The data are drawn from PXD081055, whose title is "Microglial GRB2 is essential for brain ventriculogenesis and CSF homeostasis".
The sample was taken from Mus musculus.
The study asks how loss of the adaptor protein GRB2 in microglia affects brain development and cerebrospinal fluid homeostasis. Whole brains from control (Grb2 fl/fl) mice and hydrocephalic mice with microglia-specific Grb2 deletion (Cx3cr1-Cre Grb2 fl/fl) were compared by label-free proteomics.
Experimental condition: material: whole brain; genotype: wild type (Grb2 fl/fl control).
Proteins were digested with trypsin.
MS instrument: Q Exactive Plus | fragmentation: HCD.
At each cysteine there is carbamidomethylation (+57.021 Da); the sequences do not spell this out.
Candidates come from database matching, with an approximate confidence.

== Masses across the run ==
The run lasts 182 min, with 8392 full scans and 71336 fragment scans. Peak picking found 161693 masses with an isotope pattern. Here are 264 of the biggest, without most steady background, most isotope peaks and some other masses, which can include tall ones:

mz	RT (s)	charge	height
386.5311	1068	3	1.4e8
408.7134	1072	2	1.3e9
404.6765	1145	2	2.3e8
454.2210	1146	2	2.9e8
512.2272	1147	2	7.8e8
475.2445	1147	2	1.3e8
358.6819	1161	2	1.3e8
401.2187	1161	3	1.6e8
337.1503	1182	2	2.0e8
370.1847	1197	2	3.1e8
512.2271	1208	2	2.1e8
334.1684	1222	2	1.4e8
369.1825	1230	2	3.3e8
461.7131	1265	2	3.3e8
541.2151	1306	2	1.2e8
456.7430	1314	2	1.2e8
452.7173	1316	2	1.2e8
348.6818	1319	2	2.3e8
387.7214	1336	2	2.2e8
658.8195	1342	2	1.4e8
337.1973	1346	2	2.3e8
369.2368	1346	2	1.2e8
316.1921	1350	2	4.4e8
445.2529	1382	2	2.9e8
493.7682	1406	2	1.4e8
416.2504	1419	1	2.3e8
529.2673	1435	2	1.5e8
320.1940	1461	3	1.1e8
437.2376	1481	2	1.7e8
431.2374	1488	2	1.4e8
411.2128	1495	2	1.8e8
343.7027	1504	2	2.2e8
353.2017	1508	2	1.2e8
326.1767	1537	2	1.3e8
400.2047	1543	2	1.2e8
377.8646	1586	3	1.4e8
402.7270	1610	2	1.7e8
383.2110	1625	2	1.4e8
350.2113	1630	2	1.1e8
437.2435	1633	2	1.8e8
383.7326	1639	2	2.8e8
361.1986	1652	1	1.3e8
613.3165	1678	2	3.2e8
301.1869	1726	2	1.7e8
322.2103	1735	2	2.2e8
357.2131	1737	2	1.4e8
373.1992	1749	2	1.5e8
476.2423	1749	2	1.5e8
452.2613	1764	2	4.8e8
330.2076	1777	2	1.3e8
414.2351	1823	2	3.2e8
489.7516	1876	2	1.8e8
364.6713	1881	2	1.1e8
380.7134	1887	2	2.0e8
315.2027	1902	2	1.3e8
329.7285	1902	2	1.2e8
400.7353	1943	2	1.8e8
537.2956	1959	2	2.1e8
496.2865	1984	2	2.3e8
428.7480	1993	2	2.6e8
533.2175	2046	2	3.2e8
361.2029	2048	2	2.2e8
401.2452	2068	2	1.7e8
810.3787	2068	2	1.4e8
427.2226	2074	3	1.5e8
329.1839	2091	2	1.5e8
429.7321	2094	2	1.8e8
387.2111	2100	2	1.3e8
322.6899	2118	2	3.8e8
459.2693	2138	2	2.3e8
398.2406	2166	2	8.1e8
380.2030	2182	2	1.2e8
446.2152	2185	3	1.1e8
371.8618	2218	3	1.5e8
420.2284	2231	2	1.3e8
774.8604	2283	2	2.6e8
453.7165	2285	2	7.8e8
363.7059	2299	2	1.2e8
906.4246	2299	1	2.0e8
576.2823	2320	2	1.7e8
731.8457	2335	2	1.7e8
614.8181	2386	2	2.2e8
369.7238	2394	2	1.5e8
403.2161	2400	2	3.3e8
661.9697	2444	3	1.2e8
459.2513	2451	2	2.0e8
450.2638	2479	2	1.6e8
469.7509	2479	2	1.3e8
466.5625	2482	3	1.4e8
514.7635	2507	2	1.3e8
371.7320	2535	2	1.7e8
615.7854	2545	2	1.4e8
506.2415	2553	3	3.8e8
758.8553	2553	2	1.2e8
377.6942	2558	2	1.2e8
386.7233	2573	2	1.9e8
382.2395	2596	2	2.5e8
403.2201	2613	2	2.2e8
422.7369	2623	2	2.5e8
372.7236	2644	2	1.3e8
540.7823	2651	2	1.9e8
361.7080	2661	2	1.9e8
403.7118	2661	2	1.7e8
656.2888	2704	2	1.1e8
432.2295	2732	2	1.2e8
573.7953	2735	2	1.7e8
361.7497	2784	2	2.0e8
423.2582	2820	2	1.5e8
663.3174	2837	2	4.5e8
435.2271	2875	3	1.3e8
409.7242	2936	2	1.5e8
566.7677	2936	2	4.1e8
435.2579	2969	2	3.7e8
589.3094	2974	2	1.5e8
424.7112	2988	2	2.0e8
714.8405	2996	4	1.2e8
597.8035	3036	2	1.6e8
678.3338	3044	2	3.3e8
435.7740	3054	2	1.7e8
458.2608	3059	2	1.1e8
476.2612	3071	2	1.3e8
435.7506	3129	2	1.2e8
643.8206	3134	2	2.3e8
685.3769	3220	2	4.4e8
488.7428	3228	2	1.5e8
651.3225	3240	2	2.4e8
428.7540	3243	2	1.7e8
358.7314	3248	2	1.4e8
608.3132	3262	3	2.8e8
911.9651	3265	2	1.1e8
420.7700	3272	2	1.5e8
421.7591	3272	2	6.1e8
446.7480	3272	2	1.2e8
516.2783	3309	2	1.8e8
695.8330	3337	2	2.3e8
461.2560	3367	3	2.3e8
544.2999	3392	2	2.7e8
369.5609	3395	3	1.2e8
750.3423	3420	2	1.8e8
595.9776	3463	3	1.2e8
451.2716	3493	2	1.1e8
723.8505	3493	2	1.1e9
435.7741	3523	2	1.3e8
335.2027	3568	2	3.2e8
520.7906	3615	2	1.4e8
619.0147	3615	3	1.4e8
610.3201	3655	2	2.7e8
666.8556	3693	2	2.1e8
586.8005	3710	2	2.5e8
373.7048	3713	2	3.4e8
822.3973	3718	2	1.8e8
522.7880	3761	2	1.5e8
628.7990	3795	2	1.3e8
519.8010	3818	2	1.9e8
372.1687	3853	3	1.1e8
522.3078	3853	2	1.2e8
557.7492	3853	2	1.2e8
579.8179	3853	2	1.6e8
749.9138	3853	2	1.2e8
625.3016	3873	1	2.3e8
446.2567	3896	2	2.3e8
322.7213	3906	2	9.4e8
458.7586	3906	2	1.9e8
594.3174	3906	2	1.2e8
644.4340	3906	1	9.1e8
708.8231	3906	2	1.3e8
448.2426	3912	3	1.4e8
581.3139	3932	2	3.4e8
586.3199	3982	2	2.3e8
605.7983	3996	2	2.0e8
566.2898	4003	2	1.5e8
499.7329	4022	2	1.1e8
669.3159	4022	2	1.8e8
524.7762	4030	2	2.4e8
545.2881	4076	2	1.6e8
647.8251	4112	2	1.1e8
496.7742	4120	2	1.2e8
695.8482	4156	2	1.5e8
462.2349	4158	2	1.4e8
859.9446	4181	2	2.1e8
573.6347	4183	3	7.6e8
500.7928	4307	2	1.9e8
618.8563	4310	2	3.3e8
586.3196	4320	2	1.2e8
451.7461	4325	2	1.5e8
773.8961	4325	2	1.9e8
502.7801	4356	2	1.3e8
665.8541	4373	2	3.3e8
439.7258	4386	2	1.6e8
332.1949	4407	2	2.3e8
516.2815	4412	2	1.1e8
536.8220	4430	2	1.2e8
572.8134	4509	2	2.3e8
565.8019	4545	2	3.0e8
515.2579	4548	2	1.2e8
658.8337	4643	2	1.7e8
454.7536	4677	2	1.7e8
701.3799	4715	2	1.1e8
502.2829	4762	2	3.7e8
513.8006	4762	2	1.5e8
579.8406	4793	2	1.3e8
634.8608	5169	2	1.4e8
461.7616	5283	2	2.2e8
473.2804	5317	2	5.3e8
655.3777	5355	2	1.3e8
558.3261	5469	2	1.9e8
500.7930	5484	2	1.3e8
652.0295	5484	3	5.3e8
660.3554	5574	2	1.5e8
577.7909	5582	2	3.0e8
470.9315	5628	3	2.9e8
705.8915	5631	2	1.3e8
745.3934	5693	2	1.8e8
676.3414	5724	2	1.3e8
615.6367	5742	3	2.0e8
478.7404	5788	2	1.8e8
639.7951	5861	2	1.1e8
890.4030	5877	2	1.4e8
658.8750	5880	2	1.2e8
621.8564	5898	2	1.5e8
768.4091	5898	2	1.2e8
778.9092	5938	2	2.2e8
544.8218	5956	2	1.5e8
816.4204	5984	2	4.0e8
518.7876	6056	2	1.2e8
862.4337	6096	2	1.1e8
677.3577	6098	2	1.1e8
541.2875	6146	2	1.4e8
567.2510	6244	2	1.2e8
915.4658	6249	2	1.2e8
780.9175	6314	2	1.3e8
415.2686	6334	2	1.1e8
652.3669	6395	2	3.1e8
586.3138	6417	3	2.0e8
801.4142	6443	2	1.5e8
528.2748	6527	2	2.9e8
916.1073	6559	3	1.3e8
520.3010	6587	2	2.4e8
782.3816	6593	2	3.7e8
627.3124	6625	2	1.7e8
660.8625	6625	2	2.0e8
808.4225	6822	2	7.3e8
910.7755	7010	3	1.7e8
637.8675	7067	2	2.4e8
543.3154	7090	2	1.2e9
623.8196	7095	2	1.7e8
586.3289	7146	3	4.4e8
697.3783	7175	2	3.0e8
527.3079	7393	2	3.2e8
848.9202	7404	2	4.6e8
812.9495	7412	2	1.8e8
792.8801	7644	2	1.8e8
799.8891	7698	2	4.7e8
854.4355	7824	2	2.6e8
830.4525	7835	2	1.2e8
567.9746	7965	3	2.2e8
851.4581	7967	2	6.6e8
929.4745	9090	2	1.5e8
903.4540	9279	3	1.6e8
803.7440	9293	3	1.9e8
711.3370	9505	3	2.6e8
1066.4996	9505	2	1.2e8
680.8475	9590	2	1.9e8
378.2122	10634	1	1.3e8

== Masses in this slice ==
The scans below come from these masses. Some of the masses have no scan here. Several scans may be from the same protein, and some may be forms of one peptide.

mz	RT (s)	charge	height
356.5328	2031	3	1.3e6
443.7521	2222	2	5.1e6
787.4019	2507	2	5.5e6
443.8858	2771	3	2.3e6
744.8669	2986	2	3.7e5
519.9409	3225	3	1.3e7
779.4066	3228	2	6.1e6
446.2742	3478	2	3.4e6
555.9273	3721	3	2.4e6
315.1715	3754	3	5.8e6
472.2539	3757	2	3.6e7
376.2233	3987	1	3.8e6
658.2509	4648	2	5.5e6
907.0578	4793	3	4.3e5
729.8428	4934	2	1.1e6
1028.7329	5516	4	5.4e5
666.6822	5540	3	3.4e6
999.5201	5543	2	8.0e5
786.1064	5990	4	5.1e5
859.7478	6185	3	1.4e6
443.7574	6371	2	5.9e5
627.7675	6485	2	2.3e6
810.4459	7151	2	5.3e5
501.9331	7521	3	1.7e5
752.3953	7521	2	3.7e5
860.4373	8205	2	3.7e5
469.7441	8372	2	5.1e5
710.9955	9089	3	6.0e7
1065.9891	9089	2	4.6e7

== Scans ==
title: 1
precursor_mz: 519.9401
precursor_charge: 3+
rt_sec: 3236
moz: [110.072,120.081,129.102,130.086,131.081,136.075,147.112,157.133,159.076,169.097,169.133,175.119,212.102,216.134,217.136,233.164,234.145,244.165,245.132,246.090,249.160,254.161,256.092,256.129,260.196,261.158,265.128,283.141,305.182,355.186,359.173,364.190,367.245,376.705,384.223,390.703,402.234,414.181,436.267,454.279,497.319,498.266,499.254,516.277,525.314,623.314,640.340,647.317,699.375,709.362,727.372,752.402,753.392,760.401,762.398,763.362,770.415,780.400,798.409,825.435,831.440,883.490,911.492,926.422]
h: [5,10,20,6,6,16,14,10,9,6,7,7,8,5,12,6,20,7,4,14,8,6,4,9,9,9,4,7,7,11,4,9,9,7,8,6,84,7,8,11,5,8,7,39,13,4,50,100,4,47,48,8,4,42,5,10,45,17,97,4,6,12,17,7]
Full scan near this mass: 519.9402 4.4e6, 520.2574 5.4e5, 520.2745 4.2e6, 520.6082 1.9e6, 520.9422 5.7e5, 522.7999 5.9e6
Ions assigned: 147.112 (y1); 234.145 (y2); 305.182 (y3); 402.234 (y4); 516.277 (y5); 647.317 (y6); 760.401 (y7); 831.440 (y8); 254.161 (b2); 367.245 (b3); 454.279 (b4); 525.314 (b5); 640.340 (b6); 727.372 (b7); 364.190 (b7²⁺); 798.409 (b8); 911.492 (b9); 129.102 (y1-H2O); 130.086 (y1-NH3); 216.134 (y2-H2O); 384.223 (y4-H2O); 498.266 (y5-H2O); 499.254 (y5-NH3); 175.119 (b3-H2O²⁺); 436.267 (b4-H2O); 623.314 (b6-NH3); 709.362 (b7-H2O); 355.186 (b7-H2O²⁺); 780.400 (b8-H2O); 390.703 (b8-H2O²⁺); 497.319 (a5); 699.375 (a7); 770.415 (a8); 131.081 (internal SA-CO); 159.076 (internal SA); 169.097 (internal PA); 212.102 (internal NP); 217.136 (internal IM-CO); 245.132 (internal IM); 246.090 (internal MN); 256.129 (internal PAS); 283.141 (internal NPA); 359.173 (internal IMN); 414.181 (internal MNPA)
Interpretation: RPISADSAIMNPASK - confident

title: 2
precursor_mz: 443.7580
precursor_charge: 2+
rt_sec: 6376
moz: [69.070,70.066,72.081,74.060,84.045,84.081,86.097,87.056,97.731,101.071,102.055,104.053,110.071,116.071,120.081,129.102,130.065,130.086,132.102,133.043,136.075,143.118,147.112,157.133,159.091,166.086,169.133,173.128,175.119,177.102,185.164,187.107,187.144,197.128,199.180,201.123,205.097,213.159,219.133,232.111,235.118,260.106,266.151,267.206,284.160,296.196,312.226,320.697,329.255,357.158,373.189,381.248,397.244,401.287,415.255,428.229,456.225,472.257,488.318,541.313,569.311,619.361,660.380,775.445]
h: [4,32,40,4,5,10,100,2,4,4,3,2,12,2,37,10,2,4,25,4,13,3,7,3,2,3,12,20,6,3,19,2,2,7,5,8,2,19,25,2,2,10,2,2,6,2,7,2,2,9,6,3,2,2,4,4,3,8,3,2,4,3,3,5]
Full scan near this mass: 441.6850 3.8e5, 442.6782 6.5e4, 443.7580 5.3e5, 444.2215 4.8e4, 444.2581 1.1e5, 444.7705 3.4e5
Ions assigned: 132.102 (y1); 219.133 (y2); 415.255 (y4); 213.159 (b2); 312.226 (b3); 472.257 (b4); 569.311 (b5); 201.123 (y2-H2O); 397.244 (y4-H2O); 185.164 (a2); 541.313 (a5); 169.133 (internal PV-CO); 187.107 (internal VS); 197.128 (internal PV); 232.111 (internal VC-CO); 260.106 (internal VC); 266.151 (internal PVS-H2O); 284.160 (internal PVS); 357.158 (internal VCP); 373.189 (internal LVC); 456.225 (internal VCPV); 70.066 (P immonium); 72.081 (V immonium); 86.097 (L/I immonium); 133.043 (C(cam) immonium)
Interpretation: VLVCPVSI - confident

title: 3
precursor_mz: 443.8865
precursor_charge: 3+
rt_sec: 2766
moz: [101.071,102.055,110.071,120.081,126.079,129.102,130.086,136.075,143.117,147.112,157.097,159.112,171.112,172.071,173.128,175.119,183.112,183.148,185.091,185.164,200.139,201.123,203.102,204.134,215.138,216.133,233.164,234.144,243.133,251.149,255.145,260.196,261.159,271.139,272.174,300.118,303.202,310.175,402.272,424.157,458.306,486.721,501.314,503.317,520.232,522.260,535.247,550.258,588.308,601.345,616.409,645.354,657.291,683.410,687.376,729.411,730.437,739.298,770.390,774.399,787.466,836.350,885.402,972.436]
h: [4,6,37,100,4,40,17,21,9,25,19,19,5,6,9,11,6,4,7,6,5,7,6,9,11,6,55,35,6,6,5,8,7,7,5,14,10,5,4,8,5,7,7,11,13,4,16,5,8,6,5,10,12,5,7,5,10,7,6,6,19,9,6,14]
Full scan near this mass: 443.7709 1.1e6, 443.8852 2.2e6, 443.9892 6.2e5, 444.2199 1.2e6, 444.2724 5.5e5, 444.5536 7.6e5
Ions assigned: 147.112 (y1); 234.144 (y2); 520.232 (y5); 657.291 (y6); 885.402 (y8); 972.436 (y9); 486.721 (y9²⁺); 535.247 (y10²⁺); 261.159 (b2); 129.102 (y1-H2O); 130.086 (y1-NH3); 216.133 (y2-H2O); 233.164 (a2); 172.071 (internal NG); 185.091 (internal PS); 251.149 (internal LH); 300.118 (internal PSD); 424.157 (internal HNGD); 550.258 (internal PSDLH); 110.071 (H immonium); 120.081 (F immonium)
Interpretation: FLPSDLHNGDSK - confident
Further peaks fit a co-eluting peptide: VGNLTVVGK/2 at m/z 443.77, with 157.097 (b2); 204.134 (y2); 271.139 (b3); 303.202 (y3); 402.272 (y4); 503.317 (y5); 683.410 (b7); 787.466 (y8)

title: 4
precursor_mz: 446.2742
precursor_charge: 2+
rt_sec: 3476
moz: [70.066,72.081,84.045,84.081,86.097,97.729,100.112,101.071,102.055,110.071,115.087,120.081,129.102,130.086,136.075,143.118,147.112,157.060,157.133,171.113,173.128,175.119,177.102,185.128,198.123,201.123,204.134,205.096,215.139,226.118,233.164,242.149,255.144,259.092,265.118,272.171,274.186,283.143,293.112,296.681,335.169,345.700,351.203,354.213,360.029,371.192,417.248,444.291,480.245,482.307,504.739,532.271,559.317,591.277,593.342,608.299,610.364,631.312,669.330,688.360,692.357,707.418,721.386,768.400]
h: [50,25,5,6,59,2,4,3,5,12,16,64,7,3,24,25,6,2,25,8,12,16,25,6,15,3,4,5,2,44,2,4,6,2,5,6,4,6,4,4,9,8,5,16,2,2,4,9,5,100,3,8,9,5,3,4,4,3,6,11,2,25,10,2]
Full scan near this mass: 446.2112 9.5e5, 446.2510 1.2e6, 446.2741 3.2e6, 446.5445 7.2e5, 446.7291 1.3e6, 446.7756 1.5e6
Ions assigned: 175.119 (y1); 272.171 (y2); 482.307 (y4); 610.364 (y5); 707.418 (y6); 354.213 (y6²⁺); 185.128 (b2); 255.144 (y2-NH3); 593.342 (y5-NH3); 345.700 (y6-NH3²⁺); 157.133 (a2); 198.123 (internal PQ-CO); 226.118 (internal PQ); 70.066 (P immonium); 84.045 (Q-NH3 immonium); 86.097 (L/I immonium); 101.071 (Q immonium)
Interpretation: ALPQPLPR - confident

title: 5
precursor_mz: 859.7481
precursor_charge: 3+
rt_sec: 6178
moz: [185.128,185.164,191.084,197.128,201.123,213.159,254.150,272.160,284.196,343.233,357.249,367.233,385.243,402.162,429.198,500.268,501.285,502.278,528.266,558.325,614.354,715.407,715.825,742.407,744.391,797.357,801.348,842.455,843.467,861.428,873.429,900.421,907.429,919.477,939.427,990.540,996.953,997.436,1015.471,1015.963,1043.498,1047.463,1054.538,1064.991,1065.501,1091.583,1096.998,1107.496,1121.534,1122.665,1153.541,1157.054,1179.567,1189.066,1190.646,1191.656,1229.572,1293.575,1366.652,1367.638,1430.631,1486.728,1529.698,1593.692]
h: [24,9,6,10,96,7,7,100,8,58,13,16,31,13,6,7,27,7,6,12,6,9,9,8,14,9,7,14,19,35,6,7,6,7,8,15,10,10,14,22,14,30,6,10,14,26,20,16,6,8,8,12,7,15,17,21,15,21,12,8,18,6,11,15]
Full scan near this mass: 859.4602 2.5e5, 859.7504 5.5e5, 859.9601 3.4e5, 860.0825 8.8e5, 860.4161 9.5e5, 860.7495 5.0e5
Ions assigned: 343.233 (y3); 558.325 (y5); 744.391 (y7); 873.429 (y8); 1107.496 (y10); 1293.575 (y11); 1430.631 (y12); 715.825 (y12²⁺); 1593.692 (y13); 797.357 (y13²⁺); 939.427 (y16²⁺); 1047.463 (y18²⁺); 1096.998 (y19²⁺); 1153.541 (y20²⁺); 1189.066 (y21²⁺); 201.123 (b2); 272.160 (b3); 385.243 (b4); 1043.498 (y10-CH4SO); 1229.572 (y11-CH4SO); 1529.698 (y13-CH4SO); 907.429 (y16-CH4SO²⁺); 1015.471 (y18-CH4SO²⁺); 1064.991 (y19-CH4SO²⁺); 1121.534 (y20-CH4SO²⁺); 1157.054 (y21-CH4SO²⁺); 254.150 (b3-H2O); 367.233 (b4-H2O); 357.249 (a4); 185.128 (internal AL); 185.164 (internal LV-CO); 197.128 (internal PV); 213.159 (internal LV); 284.196 (internal VAL); 402.162 (internal TDNA); 1015.963 (y18-CH4SO²⁺ iso1); 1065.501 (y19-CH4SO²⁺ iso1)
Interpretation: TVALVTDNAVYHWSM[+15.9949]EGESQPVK - confident

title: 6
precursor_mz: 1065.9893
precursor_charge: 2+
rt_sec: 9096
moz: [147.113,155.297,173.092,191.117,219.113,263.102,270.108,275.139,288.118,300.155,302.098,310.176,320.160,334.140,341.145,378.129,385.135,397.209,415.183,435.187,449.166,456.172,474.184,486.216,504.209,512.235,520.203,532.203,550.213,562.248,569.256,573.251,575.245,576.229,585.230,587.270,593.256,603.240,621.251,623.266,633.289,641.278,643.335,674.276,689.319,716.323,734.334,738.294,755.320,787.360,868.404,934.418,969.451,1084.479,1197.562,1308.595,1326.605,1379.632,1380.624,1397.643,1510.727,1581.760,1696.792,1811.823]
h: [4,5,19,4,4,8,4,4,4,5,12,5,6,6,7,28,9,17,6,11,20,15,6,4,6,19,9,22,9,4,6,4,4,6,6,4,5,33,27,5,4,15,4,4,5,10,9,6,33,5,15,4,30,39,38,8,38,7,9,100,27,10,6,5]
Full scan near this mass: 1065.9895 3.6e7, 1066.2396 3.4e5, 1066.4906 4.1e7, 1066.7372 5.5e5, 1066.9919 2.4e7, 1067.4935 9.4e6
Ions assigned: 147.113 (y1); 310.176 (y2); 397.209 (y3); 512.235 (y4); 641.278 (y5); 755.320 (y6); 868.404 (y7); 969.451 (y8); 1084.479 (y9); 1197.562 (y10); 1326.605 (y11); 1397.643 (y12); 1510.727 (y13); 1581.760 (y14); 1696.792 (y15); 1811.823 (y16); 173.092 (b2); 320.160 (b3); 435.187 (b4); 550.213 (b5); 621.251 (b6); 734.334 (b7); 934.418 (b9); 623.266 (y5-H2O); 738.294 (y6-NH3); 1308.595 (y11-H2O); 1379.632 (y12-H2O); 1380.624 (y12-NH3); 532.203 (b5-H2O); 603.240 (b6-H2O); 716.323 (b7-H2O); 787.360 (b8-H2O); 593.256 (a6); 191.117 (internal AF-CO); 219.113 (internal AF); 263.102 (internal FD); 300.155 (internal DAI); 302.098 (internal DDA); 334.140 (internal AFD); 378.129 (internal FDD); 415.183 (internal DDAI); 449.166 (internal AFDD)
Interpretation: TAFDDAIAELDTLNEDSYK - confident

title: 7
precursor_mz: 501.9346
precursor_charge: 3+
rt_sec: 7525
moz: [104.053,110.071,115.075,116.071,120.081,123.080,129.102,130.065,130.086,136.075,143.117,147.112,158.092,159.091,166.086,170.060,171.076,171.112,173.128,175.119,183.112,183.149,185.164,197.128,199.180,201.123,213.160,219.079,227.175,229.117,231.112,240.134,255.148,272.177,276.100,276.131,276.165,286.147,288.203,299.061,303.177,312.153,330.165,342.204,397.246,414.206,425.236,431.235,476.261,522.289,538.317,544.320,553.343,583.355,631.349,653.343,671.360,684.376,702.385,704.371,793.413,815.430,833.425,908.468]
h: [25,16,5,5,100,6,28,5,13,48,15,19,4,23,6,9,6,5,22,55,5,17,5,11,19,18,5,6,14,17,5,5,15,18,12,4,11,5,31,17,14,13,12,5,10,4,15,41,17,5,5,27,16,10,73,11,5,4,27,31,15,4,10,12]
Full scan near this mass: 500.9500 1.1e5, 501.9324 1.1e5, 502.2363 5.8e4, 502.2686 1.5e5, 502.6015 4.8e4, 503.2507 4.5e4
Ions assigned: 175.119 (y1); 303.177 (y2); 431.235 (y3); 544.320 (y4); 631.349 (y5); 702.385 (y6); 833.425 (y7); 330.165 (b3); 671.360 (b6); 158.092 (y1-NH3); 286.147 (y2-NH3); 414.206 (y3-NH3); 684.376 (y6-H2O); 312.153 (b3-H2O); 425.236 (b4-H2O); 538.317 (b5-H2O); 653.343 (b6-H2O); 342.204 (internal LLD); 104.053 (M immonium)
Interpretation: ESLLLDMASLQQR - confident

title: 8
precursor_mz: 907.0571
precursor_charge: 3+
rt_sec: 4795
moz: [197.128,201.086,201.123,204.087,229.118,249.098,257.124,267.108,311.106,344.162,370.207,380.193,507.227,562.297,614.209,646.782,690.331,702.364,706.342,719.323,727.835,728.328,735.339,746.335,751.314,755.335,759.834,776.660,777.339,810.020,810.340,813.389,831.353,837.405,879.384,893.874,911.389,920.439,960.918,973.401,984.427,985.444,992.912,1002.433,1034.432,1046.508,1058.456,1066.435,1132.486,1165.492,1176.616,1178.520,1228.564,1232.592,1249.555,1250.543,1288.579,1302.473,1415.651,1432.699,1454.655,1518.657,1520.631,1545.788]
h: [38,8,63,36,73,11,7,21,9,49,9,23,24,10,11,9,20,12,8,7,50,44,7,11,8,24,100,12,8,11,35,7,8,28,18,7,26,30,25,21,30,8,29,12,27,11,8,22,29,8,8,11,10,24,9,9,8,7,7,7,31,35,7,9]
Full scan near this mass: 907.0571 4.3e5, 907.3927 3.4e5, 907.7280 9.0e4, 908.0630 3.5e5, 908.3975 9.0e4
Ions assigned: 690.331 (y5); 837.405 (y6); 984.427 (y7); 1178.520 (y9); 646.782 (y10²⁺); 1518.657 (y12); 759.834 (y12²⁺); 911.389 (y15²⁺); 992.912 (y16²⁺); 1066.435 (y17²⁺); 229.118 (b2); 735.339 (b6); 985.444 (b8); 920.439 (y7-CH4SO); 1228.564 (y10-CH4SO); 1454.655 (y12-CH4SO); 727.835 (y12-CH4SO²⁺); 751.314 (y12-NH3²⁺); 879.384 (y15-CH4SO²⁺); 960.918 (y16-CH4SO²⁺); 1034.432 (y17-CH4SO²⁺); 201.123 (a2); 344.162 (internal PVM[+15.9949]); 507.227 (internal YPVM[+15.9949])
Interpretation: VEYPVM[+15.9949]YSTDPENGHM[+15.9949]FNCIQR - confident

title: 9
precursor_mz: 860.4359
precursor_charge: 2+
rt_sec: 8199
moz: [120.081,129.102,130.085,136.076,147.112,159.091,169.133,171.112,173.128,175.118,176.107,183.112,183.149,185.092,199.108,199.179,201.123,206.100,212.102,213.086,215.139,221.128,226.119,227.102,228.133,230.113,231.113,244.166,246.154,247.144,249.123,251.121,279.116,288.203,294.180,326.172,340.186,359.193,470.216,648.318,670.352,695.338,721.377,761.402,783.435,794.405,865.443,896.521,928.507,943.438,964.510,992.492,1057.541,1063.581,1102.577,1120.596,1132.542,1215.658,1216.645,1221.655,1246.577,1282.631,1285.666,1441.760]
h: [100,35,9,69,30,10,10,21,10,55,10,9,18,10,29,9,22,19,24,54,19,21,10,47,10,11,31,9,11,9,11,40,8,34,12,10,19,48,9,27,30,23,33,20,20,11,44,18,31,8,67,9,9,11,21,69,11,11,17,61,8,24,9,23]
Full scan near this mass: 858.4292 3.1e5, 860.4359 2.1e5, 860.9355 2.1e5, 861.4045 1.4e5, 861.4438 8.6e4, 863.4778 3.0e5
Ions assigned: 147.112 (y1); 359.193 (y3); 648.318 (y6); 761.402 (y7); 1102.577 (y10); 1215.658 (y11); 1441.760 (y13); 721.377 (y13²⁺); 279.116 (b2); 129.102 (y1-H2O); 130.085 (y1-NH3); 251.121 (a2); 340.186 (internal PEL); 120.081 (F immonium)
Interpretation: MFPELNNLLSTTPDK - confident
Further peaks fit a co-eluting peptide: SSPDLTGVVAVYEDLR/2 at m/z 860.94, with 175.118 (y1); 288.203 (y2); 695.338 (y5); 794.405 (y6); 865.443 (y7); 964.510 (y8); 1063.581 (y9); 1120.596 (y10)

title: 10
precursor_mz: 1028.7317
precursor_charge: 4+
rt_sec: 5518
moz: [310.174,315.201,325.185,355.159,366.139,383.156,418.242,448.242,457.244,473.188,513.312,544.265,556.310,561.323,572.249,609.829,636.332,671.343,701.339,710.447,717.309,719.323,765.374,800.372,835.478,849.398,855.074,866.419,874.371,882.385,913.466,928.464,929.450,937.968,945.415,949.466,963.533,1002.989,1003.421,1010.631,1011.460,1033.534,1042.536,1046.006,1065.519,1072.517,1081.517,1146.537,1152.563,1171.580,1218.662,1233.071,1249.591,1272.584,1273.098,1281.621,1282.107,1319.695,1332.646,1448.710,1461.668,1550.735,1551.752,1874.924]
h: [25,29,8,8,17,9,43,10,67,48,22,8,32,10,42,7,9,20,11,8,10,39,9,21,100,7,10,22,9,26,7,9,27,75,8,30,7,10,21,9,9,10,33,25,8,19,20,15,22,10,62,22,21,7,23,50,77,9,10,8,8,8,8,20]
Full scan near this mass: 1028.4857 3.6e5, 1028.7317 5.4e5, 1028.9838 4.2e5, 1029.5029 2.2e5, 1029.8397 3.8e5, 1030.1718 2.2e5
Ions assigned: 315.201 (y3); 701.339 (y7); 928.464 (y9); 1065.519 (y10); 1152.563 (y11); 1550.735 (y15); 1874.924 (y18); 937.968 (y18²⁺); 1046.006 (y20²⁺); 1081.517 (y21²⁺); 1233.071 (y24²⁺); 1281.621 (y25²⁺); 1072.517 (b10); 1171.580 (b11); 929.450 (y18-NH3²⁺); 1272.584 (y25-H2O²⁺); 1273.098 (y25-NH3²⁺); 1461.668 (y28-NH3²⁺); 636.332 (b6-H2O); 325.185 (internal LPN); 355.159 (internal ADAP)
Interpretation: IELPNSTSTEVEM[+15.9949]TPSSEASEPVQNGNLSHNIEAADAPK picked at isotope +2 - fairly confident

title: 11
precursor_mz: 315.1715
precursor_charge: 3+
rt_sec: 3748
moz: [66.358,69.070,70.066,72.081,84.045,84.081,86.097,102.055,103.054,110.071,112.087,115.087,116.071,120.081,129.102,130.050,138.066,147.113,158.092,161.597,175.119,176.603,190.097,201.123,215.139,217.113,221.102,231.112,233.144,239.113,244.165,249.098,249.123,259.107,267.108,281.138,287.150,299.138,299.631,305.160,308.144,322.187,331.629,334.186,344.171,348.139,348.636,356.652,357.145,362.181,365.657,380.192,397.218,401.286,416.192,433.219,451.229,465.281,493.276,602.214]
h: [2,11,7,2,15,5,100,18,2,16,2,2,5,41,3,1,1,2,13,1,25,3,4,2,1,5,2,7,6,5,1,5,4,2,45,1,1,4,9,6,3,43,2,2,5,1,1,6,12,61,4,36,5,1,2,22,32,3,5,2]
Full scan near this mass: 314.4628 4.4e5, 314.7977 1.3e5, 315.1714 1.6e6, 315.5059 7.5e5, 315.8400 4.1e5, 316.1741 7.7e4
Ions assigned: 175.119 (y1); 322.187 (y2); 161.597 (y2²⁺); 451.229 (y3); 267.108 (b2); 380.192 (b3); 493.276 (b4); 158.092 (y1-NH3); 305.160 (y2-NH3); 433.219 (y3-H2O); 217.113 (y3-H2O²⁺); 249.098 (b2-H2O); 362.181 (b3-H2O); 239.113 (a2); 465.281 (a4); 84.045 (E-H2O immonium); 86.097 (L/I immonium); 102.055 (E immonium); 110.071 (H immonium); 112.087 (R-NH3 immonium); 120.081 (F immonium)
Interpretation: HELIEFR - confident

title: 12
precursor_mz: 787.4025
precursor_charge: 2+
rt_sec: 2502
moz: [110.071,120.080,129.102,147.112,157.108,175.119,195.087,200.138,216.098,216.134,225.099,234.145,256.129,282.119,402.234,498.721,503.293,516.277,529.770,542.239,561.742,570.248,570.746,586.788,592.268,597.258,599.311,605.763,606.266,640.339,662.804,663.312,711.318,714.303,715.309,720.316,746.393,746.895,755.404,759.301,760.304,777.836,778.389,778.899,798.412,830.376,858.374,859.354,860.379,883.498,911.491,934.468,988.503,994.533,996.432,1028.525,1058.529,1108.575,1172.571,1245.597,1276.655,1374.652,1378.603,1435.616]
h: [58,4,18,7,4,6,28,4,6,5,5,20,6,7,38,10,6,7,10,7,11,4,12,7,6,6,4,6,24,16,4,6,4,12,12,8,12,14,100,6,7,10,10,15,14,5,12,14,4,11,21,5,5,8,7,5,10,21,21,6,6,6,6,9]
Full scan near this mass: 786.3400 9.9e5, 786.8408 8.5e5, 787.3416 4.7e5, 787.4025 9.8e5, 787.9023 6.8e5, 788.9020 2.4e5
Relative to scan 1, the neutral mass is about 15.99 Da heavier. Shared peaks include that scan's b6, b8, b9, y1, y2, y4 and y5. Moved by the same mass: that scan's y6 to 663.312.
Ions assigned: 147.112 (y1); 234.145 (y2); 402.234 (y4); 516.277 (y5); 663.312 (y6); 934.468 (y9); 640.339 (b6); 798.412 (b8); 911.491 (b9); 1058.529 (b10); 529.770 (b10²⁺); 1172.571 (b11); 586.788 (b11²⁺); 129.102 (y1-H2O); 216.134 (y2-H2O); 599.311 (y6-CH4SO); 994.533 (b10-CH4SO); 1108.575 (b11-CH4SO); 1276.655 (b13-CH4SO); 883.498 (a9); 755.404 (precursor-CH4SO²⁺); 256.129 (internal PAS)
Interpretation: RPISADSAIM[+15.9949]NPASK - confident
Further peaks fit a co-eluting peptide: HGSYENAVHSGALDD/2 at m/z 786.34, with 195.087 (b2); 282.119 (b3); 714.303 (y7); 759.301 (b7); 858.374 (b8)

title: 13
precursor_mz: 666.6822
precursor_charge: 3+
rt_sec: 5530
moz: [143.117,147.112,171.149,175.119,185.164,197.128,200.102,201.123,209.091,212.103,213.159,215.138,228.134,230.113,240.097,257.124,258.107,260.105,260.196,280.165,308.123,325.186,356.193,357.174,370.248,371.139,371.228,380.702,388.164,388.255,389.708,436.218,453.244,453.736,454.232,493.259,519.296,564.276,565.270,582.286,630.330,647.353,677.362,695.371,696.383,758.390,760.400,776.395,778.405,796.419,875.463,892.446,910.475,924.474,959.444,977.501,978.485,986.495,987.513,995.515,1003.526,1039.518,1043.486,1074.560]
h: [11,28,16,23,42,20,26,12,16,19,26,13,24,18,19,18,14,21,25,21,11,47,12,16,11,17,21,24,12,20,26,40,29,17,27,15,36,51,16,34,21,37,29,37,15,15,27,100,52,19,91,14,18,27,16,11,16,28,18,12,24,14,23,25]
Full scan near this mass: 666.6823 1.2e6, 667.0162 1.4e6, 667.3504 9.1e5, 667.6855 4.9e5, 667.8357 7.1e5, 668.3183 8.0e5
Ions assigned: 147.112 (y1); 260.196 (y2); 388.255 (y3); 519.296 (y4); 647.353 (y5); 776.395 (y6); 875.463 (y7); 1003.526 (y8); 1074.560 (y9); 454.232 (b4); 582.286 (b5); 695.371 (b6); 796.419 (b7); 924.474 (b8); 995.515 (b9); 371.228 (y3-NH3); 630.330 (y5-NH3); 758.390 (y6-H2O); 986.495 (y8-NH3); 493.259 (y8-H2O²⁺); 209.091 (b2-H2O); 436.218 (b4-H2O); 564.276 (b5-H2O); 677.362 (b6-H2O); 778.405 (b7-H2O); 977.501 (b9-H2O); 978.485 (b9-NH3); 197.128 (internal PV); 200.102 (internal QA); 212.103 (internal TQ-H2O); 215.138 (internal LT); 228.134 (internal VQ); 230.113 (internal TQ); 240.097 (internal EQ-H2O); 257.124 (internal QQ); 258.107 (internal EQ); 260.105 (internal QM); 325.186 (internal PVQ); 356.193 (internal VQQ); 357.174 (internal QVE); 388.164 (internal QMQ); 453.244 (internal PVQQ)
Interpretation: EPVQQLTQAQVEQMQLK - confident

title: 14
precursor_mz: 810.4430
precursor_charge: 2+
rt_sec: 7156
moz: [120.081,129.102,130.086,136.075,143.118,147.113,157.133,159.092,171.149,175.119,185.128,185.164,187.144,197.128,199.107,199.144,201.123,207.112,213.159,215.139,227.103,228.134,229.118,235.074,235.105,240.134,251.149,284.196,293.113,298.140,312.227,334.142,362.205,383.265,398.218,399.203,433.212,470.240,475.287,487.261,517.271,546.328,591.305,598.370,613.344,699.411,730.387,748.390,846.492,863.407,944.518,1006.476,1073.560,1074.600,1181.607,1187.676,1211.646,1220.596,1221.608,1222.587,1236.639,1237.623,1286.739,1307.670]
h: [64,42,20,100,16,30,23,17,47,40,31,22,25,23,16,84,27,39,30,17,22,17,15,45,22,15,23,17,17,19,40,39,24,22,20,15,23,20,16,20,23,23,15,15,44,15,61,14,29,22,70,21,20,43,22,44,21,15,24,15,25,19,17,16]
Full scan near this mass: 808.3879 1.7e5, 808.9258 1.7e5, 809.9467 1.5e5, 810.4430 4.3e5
Ions assigned: 175.119 (y1); 598.370 (y5); 699.411 (y6); 846.492 (y7); 1074.600 (y9); 1187.676 (y10); 1286.739 (y11); 235.074 (b2); 334.142 (b3); 433.212 (b4); 312.227 (internal VVI); 120.081 (F immonium)
Interpretation: SM[+15.9949]VVIEVFTPVVQR - confident

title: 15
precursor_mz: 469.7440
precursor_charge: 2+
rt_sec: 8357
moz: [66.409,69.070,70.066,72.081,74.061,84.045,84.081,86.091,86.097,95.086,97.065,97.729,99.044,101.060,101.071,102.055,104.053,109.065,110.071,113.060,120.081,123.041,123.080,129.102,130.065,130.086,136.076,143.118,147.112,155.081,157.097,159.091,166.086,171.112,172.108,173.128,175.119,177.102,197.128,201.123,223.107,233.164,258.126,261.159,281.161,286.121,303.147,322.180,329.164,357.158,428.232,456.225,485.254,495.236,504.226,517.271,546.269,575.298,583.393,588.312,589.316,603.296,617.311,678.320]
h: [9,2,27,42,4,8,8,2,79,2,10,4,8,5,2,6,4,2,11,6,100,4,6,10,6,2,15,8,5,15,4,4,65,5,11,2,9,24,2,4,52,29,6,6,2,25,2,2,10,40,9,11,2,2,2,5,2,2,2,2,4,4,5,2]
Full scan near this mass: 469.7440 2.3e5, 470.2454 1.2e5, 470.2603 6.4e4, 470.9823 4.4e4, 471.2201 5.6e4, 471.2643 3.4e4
Ions assigned: 166.086 (y1); 223.107 (y2); 322.180 (y3); 678.320 (y7); 261.159 (b2); 546.269 (b5); 617.311 (b6); 233.164 (a2); 589.316 (a6); 129.102 (internal VG-CO); 143.118 (internal AV-CO); 155.081 (internal PG); 157.097 (internal VG); 171.112 (internal AV); 286.121 (internal PGM); 357.158 (internal PGMA); 456.225 (internal PGMAV); 70.066 (P immonium); 72.081 (V immonium); 86.097 (L/I immonium); 104.053 (M immonium); 120.081 (F immonium)
Interpretation: FLPGMAVGF - fairly confident

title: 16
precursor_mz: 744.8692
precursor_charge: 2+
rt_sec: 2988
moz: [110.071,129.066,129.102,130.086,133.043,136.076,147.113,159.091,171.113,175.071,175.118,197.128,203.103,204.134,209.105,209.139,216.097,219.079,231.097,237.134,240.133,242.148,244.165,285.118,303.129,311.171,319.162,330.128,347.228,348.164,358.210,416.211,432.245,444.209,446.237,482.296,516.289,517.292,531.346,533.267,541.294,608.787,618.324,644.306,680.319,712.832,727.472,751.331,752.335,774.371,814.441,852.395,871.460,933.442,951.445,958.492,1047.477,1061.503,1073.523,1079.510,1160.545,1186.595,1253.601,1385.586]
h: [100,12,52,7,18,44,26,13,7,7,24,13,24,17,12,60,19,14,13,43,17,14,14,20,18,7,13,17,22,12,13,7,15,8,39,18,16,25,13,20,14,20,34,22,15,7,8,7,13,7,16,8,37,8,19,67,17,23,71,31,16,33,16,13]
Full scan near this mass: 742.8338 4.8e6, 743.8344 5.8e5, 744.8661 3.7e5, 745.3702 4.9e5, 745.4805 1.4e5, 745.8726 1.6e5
Ions assigned: 175.118 (y1); 446.237 (y4); 533.267 (y5); 814.441 (y8); 871.460 (y9); 958.492 (y10); 1073.523 (y11); 1186.595 (y12); 175.071 (b2); 303.129 (b3); 416.211 (b4); 285.118 (b3-H2O); 216.097 (internal SGA); 444.209 (internal SQLD)
Interpretation: SSQLDSGAPLSPSSR - confident

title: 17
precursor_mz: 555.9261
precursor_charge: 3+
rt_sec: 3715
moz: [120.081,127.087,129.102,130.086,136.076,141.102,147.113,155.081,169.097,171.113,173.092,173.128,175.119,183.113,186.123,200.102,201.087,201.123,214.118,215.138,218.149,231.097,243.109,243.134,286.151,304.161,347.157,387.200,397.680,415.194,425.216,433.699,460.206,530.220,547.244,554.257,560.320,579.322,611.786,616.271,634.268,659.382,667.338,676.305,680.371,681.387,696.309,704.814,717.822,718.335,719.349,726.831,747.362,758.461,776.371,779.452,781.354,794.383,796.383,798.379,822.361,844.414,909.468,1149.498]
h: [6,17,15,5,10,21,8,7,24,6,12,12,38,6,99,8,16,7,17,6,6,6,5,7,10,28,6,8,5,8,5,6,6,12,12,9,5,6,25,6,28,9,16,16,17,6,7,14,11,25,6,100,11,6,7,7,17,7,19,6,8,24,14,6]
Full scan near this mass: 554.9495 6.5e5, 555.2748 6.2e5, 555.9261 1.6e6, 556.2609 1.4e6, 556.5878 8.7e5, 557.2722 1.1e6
Ions assigned: 175.119 (y1); 304.161 (y2); 547.244 (y4); 747.362 (y6); 844.414 (y7); 676.305 (y11²⁺); 726.831 (y12²⁺); 776.371 (y13²⁺); 214.118 (b2); 822.361 (b7); 286.151 (y2-H2O); 415.194 (y3-H2O); 530.220 (y4-NH3); 616.271 (y5-H2O); 717.822 (y12-H2O²⁺); 186.123 (a2); 173.128 (internal VT-CO); 183.113 (internal VT-H2O); 201.123 (internal VT)
Interpretation: NVTELNEPLSNEER with a sodium ion in place of a proton (+21.982 Da) (unlocalised) - fairly confident

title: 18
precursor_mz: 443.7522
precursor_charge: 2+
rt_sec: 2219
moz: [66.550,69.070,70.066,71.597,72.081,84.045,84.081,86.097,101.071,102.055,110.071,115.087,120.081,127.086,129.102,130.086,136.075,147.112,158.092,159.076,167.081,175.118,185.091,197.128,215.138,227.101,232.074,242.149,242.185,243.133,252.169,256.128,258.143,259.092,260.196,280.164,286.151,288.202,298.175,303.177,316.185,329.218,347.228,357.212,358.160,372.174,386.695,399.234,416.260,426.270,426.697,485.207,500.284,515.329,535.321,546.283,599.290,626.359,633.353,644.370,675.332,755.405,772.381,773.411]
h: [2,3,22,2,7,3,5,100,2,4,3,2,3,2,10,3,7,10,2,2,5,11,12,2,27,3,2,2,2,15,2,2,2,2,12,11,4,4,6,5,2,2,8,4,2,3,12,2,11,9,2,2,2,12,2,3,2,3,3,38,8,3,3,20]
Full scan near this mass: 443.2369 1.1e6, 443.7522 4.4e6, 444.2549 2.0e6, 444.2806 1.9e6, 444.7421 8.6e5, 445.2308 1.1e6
Ions assigned: 175.118 (y1); 303.177 (y2); 416.260 (y3); 515.329 (y4); 644.370 (y5); 773.411 (y6); 243.133 (b2); 372.174 (b3); 158.092 (y1-NH3); 286.151 (y2-NH3); 399.234 (y3-NH3); 626.359 (y5-H2O); 755.405 (y6-H2O); 215.138 (a2); 242.149 (internal IQ); 259.092 (internal EE); 358.160 (internal EEV); 72.081 (V immonium); 84.045 (E-H2O immonium); 86.097 (L/I immonium); 101.071 (Q immonium); 102.055 (E immonium)
Interpretation: IEEVIQR - tentative or IEEVLQR - doubtful

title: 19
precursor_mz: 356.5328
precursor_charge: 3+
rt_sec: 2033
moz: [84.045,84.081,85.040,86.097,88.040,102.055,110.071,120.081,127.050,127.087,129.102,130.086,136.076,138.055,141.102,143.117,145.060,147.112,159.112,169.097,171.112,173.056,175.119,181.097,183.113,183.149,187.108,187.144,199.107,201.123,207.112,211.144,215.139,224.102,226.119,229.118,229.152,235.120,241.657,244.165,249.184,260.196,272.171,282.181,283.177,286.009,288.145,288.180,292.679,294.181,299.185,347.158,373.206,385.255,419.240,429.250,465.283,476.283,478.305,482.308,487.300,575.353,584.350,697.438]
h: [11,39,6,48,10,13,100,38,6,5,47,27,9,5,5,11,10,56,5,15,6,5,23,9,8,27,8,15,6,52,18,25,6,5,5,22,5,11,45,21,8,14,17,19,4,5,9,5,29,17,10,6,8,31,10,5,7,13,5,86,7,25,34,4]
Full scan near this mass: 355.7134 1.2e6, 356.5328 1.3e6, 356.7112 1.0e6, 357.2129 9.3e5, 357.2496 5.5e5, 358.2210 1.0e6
Ions assigned: 175.119 (y1); 272.171 (y2); 487.300 (y4); 584.350 (y5); 292.679 (y5²⁺); 697.438 (y6); 299.185 (y8³⁺); 173.056 (b2); 88.040 (a1); 145.060 (a2); 84.081 (K-NH3 immonium); 86.097 (L/I immonium)
Interpretation: DGPTLPSKPR - confident

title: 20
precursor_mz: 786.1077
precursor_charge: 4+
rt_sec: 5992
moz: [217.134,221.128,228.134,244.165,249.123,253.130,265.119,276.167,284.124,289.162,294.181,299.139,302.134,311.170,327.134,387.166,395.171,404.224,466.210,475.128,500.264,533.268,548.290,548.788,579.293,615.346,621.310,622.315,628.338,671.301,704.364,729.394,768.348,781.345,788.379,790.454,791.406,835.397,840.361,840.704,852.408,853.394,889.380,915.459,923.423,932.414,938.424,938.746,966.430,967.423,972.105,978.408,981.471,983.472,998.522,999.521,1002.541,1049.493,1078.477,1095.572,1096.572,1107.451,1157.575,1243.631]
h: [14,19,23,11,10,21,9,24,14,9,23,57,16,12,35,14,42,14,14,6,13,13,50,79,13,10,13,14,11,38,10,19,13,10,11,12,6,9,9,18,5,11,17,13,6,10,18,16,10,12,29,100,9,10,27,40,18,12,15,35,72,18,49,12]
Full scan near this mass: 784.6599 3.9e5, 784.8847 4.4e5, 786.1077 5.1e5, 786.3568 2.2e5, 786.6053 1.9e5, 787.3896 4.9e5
Ions assigned: no ion series assigned
Interpretation: unassigned

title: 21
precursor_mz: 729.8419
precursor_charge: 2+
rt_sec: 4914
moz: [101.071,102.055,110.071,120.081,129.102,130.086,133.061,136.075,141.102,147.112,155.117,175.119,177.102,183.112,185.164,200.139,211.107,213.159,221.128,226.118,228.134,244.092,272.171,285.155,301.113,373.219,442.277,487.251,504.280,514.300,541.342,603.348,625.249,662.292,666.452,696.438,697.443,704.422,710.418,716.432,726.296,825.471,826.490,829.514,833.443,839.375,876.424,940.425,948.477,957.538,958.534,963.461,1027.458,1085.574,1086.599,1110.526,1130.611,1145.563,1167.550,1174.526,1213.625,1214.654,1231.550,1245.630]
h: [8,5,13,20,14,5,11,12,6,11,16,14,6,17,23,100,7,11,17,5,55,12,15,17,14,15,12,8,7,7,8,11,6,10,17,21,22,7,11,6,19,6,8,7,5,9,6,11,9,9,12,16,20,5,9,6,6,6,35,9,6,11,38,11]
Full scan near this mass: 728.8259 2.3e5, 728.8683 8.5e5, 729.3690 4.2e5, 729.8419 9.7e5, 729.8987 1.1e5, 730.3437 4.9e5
Ions assigned: 147.112 (y1); 625.249 (y5); 726.296 (y6); 839.375 (y7); 940.425 (y8); 1027.458 (y9); 1174.526 (y10); 1231.550 (y11); 228.134 (b2); 285.155 (b3); 129.102 (y1-H2O); 130.086 (y1-NH3); 876.424 (y8-CH4SO); 1110.526 (y10-CH4SO); 1167.550 (y11-CH4SO); 211.107 (b2-NH3); 963.461 (b9-H2O); 200.139 (a2); 102.055 (E immonium); 120.081 (F immonium)
Interpretation: NIGFSTLTM[+15.9949]ESDK - confident

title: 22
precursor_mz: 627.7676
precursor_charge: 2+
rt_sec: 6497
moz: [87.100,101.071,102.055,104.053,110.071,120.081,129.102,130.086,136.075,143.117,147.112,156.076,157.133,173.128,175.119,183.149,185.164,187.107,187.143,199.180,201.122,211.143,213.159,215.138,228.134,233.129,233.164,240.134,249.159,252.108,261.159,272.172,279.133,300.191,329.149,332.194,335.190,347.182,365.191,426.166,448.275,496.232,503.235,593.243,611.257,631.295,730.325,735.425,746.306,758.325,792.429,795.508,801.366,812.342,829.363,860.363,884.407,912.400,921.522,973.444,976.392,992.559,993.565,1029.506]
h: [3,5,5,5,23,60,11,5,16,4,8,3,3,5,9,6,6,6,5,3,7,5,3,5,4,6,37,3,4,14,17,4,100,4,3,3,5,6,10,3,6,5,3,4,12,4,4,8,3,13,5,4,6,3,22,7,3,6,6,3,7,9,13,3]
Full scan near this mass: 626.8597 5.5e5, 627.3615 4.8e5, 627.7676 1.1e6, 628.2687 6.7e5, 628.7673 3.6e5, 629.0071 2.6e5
Ions assigned: 279.133 (y2); 426.166 (y3); 252.108 (b2); 365.191 (b3); 496.232 (b4); 611.257 (b5); 758.325 (b6); 829.363 (b7); 976.392 (b8); 347.182 (b3-H2O); 593.243 (b5-H2O); 812.342 (b7-NH3); 912.400 (b8-CH4SO); 801.366 (a7); 228.134 (internal NI); 104.053 (M immonium); 110.071 (H immonium); 120.081 (F immonium); 136.075 (Y immonium)
Interpretation: HNIMDFAM[+15.9949]PY - confident

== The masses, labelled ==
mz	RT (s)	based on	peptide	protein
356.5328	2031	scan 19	DGPTLPSKPR	Slc24a2
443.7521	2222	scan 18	IEEVIQR (I or L uncertain)	Aldh1b1 (or a close relative)
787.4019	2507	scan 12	RPISADSAIM[+15.9949]NPASK	Cltc
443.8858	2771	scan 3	FLPSDLHNGDSK	Sult4a1
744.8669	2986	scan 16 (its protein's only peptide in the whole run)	SSQLDSGAPLSPSSR	Usp31 (rests on one peptide)
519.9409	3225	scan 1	RPISADSAIMNPASK	Cltc
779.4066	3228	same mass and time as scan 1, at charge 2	RPISADSAIMNPASK	Cltc
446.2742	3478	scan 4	ALPQPLPR	Ado
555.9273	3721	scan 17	NVTELNEPLSNEER plus a sodium ion in place of a proton (+21.982 Da), site not determined	Ywhag
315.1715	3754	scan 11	HELIEFR	Cltc
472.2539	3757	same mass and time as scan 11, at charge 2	HELIEFR	Cltc
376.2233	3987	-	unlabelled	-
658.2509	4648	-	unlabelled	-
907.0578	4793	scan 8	VEYPVM[+15.9949]YSTDPENGHM[+15.9949]FNCIQR	Mgst3
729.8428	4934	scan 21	NIGFSTLTM[+15.9949]ESDK	Cltc
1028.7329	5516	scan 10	IELPNSTSTEVEM[+15.9949]TPSSEASEPVQNGNLSHNIEAADAPK picked at isotope +2	Slc24a2
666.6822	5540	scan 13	EPVQQLTQAQVEQMQLK	Srm
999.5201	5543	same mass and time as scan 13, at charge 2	EPVQQLTQAQVEQMQLK	Srm
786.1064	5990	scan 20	unlabelled	-
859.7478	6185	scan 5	TVALVTDNAVYHWSM[+15.9949]EGESQPVK	Cltc
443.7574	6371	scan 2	VLVCPVSI	Slc24a2
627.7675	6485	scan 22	HNIMDFAM[+15.9949]PY	Cltc
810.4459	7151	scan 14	SM[+15.9949]VVIEVFTPVVQR	Cmip
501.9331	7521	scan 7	ESLLLDMASLQQR	Clstn3
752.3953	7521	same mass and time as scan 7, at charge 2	ESLLLDMASLQQR	Clstn3
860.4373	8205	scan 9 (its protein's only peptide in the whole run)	MFPELNNLLSTTPDK	Elp6 (rests on one peptide)
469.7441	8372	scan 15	FLPGMAVGF	Srm
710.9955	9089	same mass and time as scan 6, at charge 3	TAFDDAIAELDTLNEDSYK	Ywhag
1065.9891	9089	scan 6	TAFDDAIAELDTLNEDSYK	Ywhag

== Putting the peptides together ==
- Scans 1, 5, 11, 12, 21 and 22: 5 peptides of Clathrin heavy chain 1 (Cltc, Q68FD5). These scans cover residues 24-36, 64-78, 118-140, 1502-1508 and 1589-1598 of its 1675 residues.
- Scans 2, 10 and 19: 3 peptides of Sodium/potassium/calcium exchanger 2 (Slc24a2, Q8BUN9). These scans cover residues 319-328, 413-451 and 659-666 of its 666 residues.
- Scans 6 and 17: 2 peptides of 14-3-3 protein gamma (Ywhag, P61982). These scans cover residues 29-42 and 199-217 of its 247 residues.
- Scans 13 and 15: 2 peptides of Spermidine synthase (Srm, Q64674). These scans cover residues 136-144 and 261-277 of its 302 residues.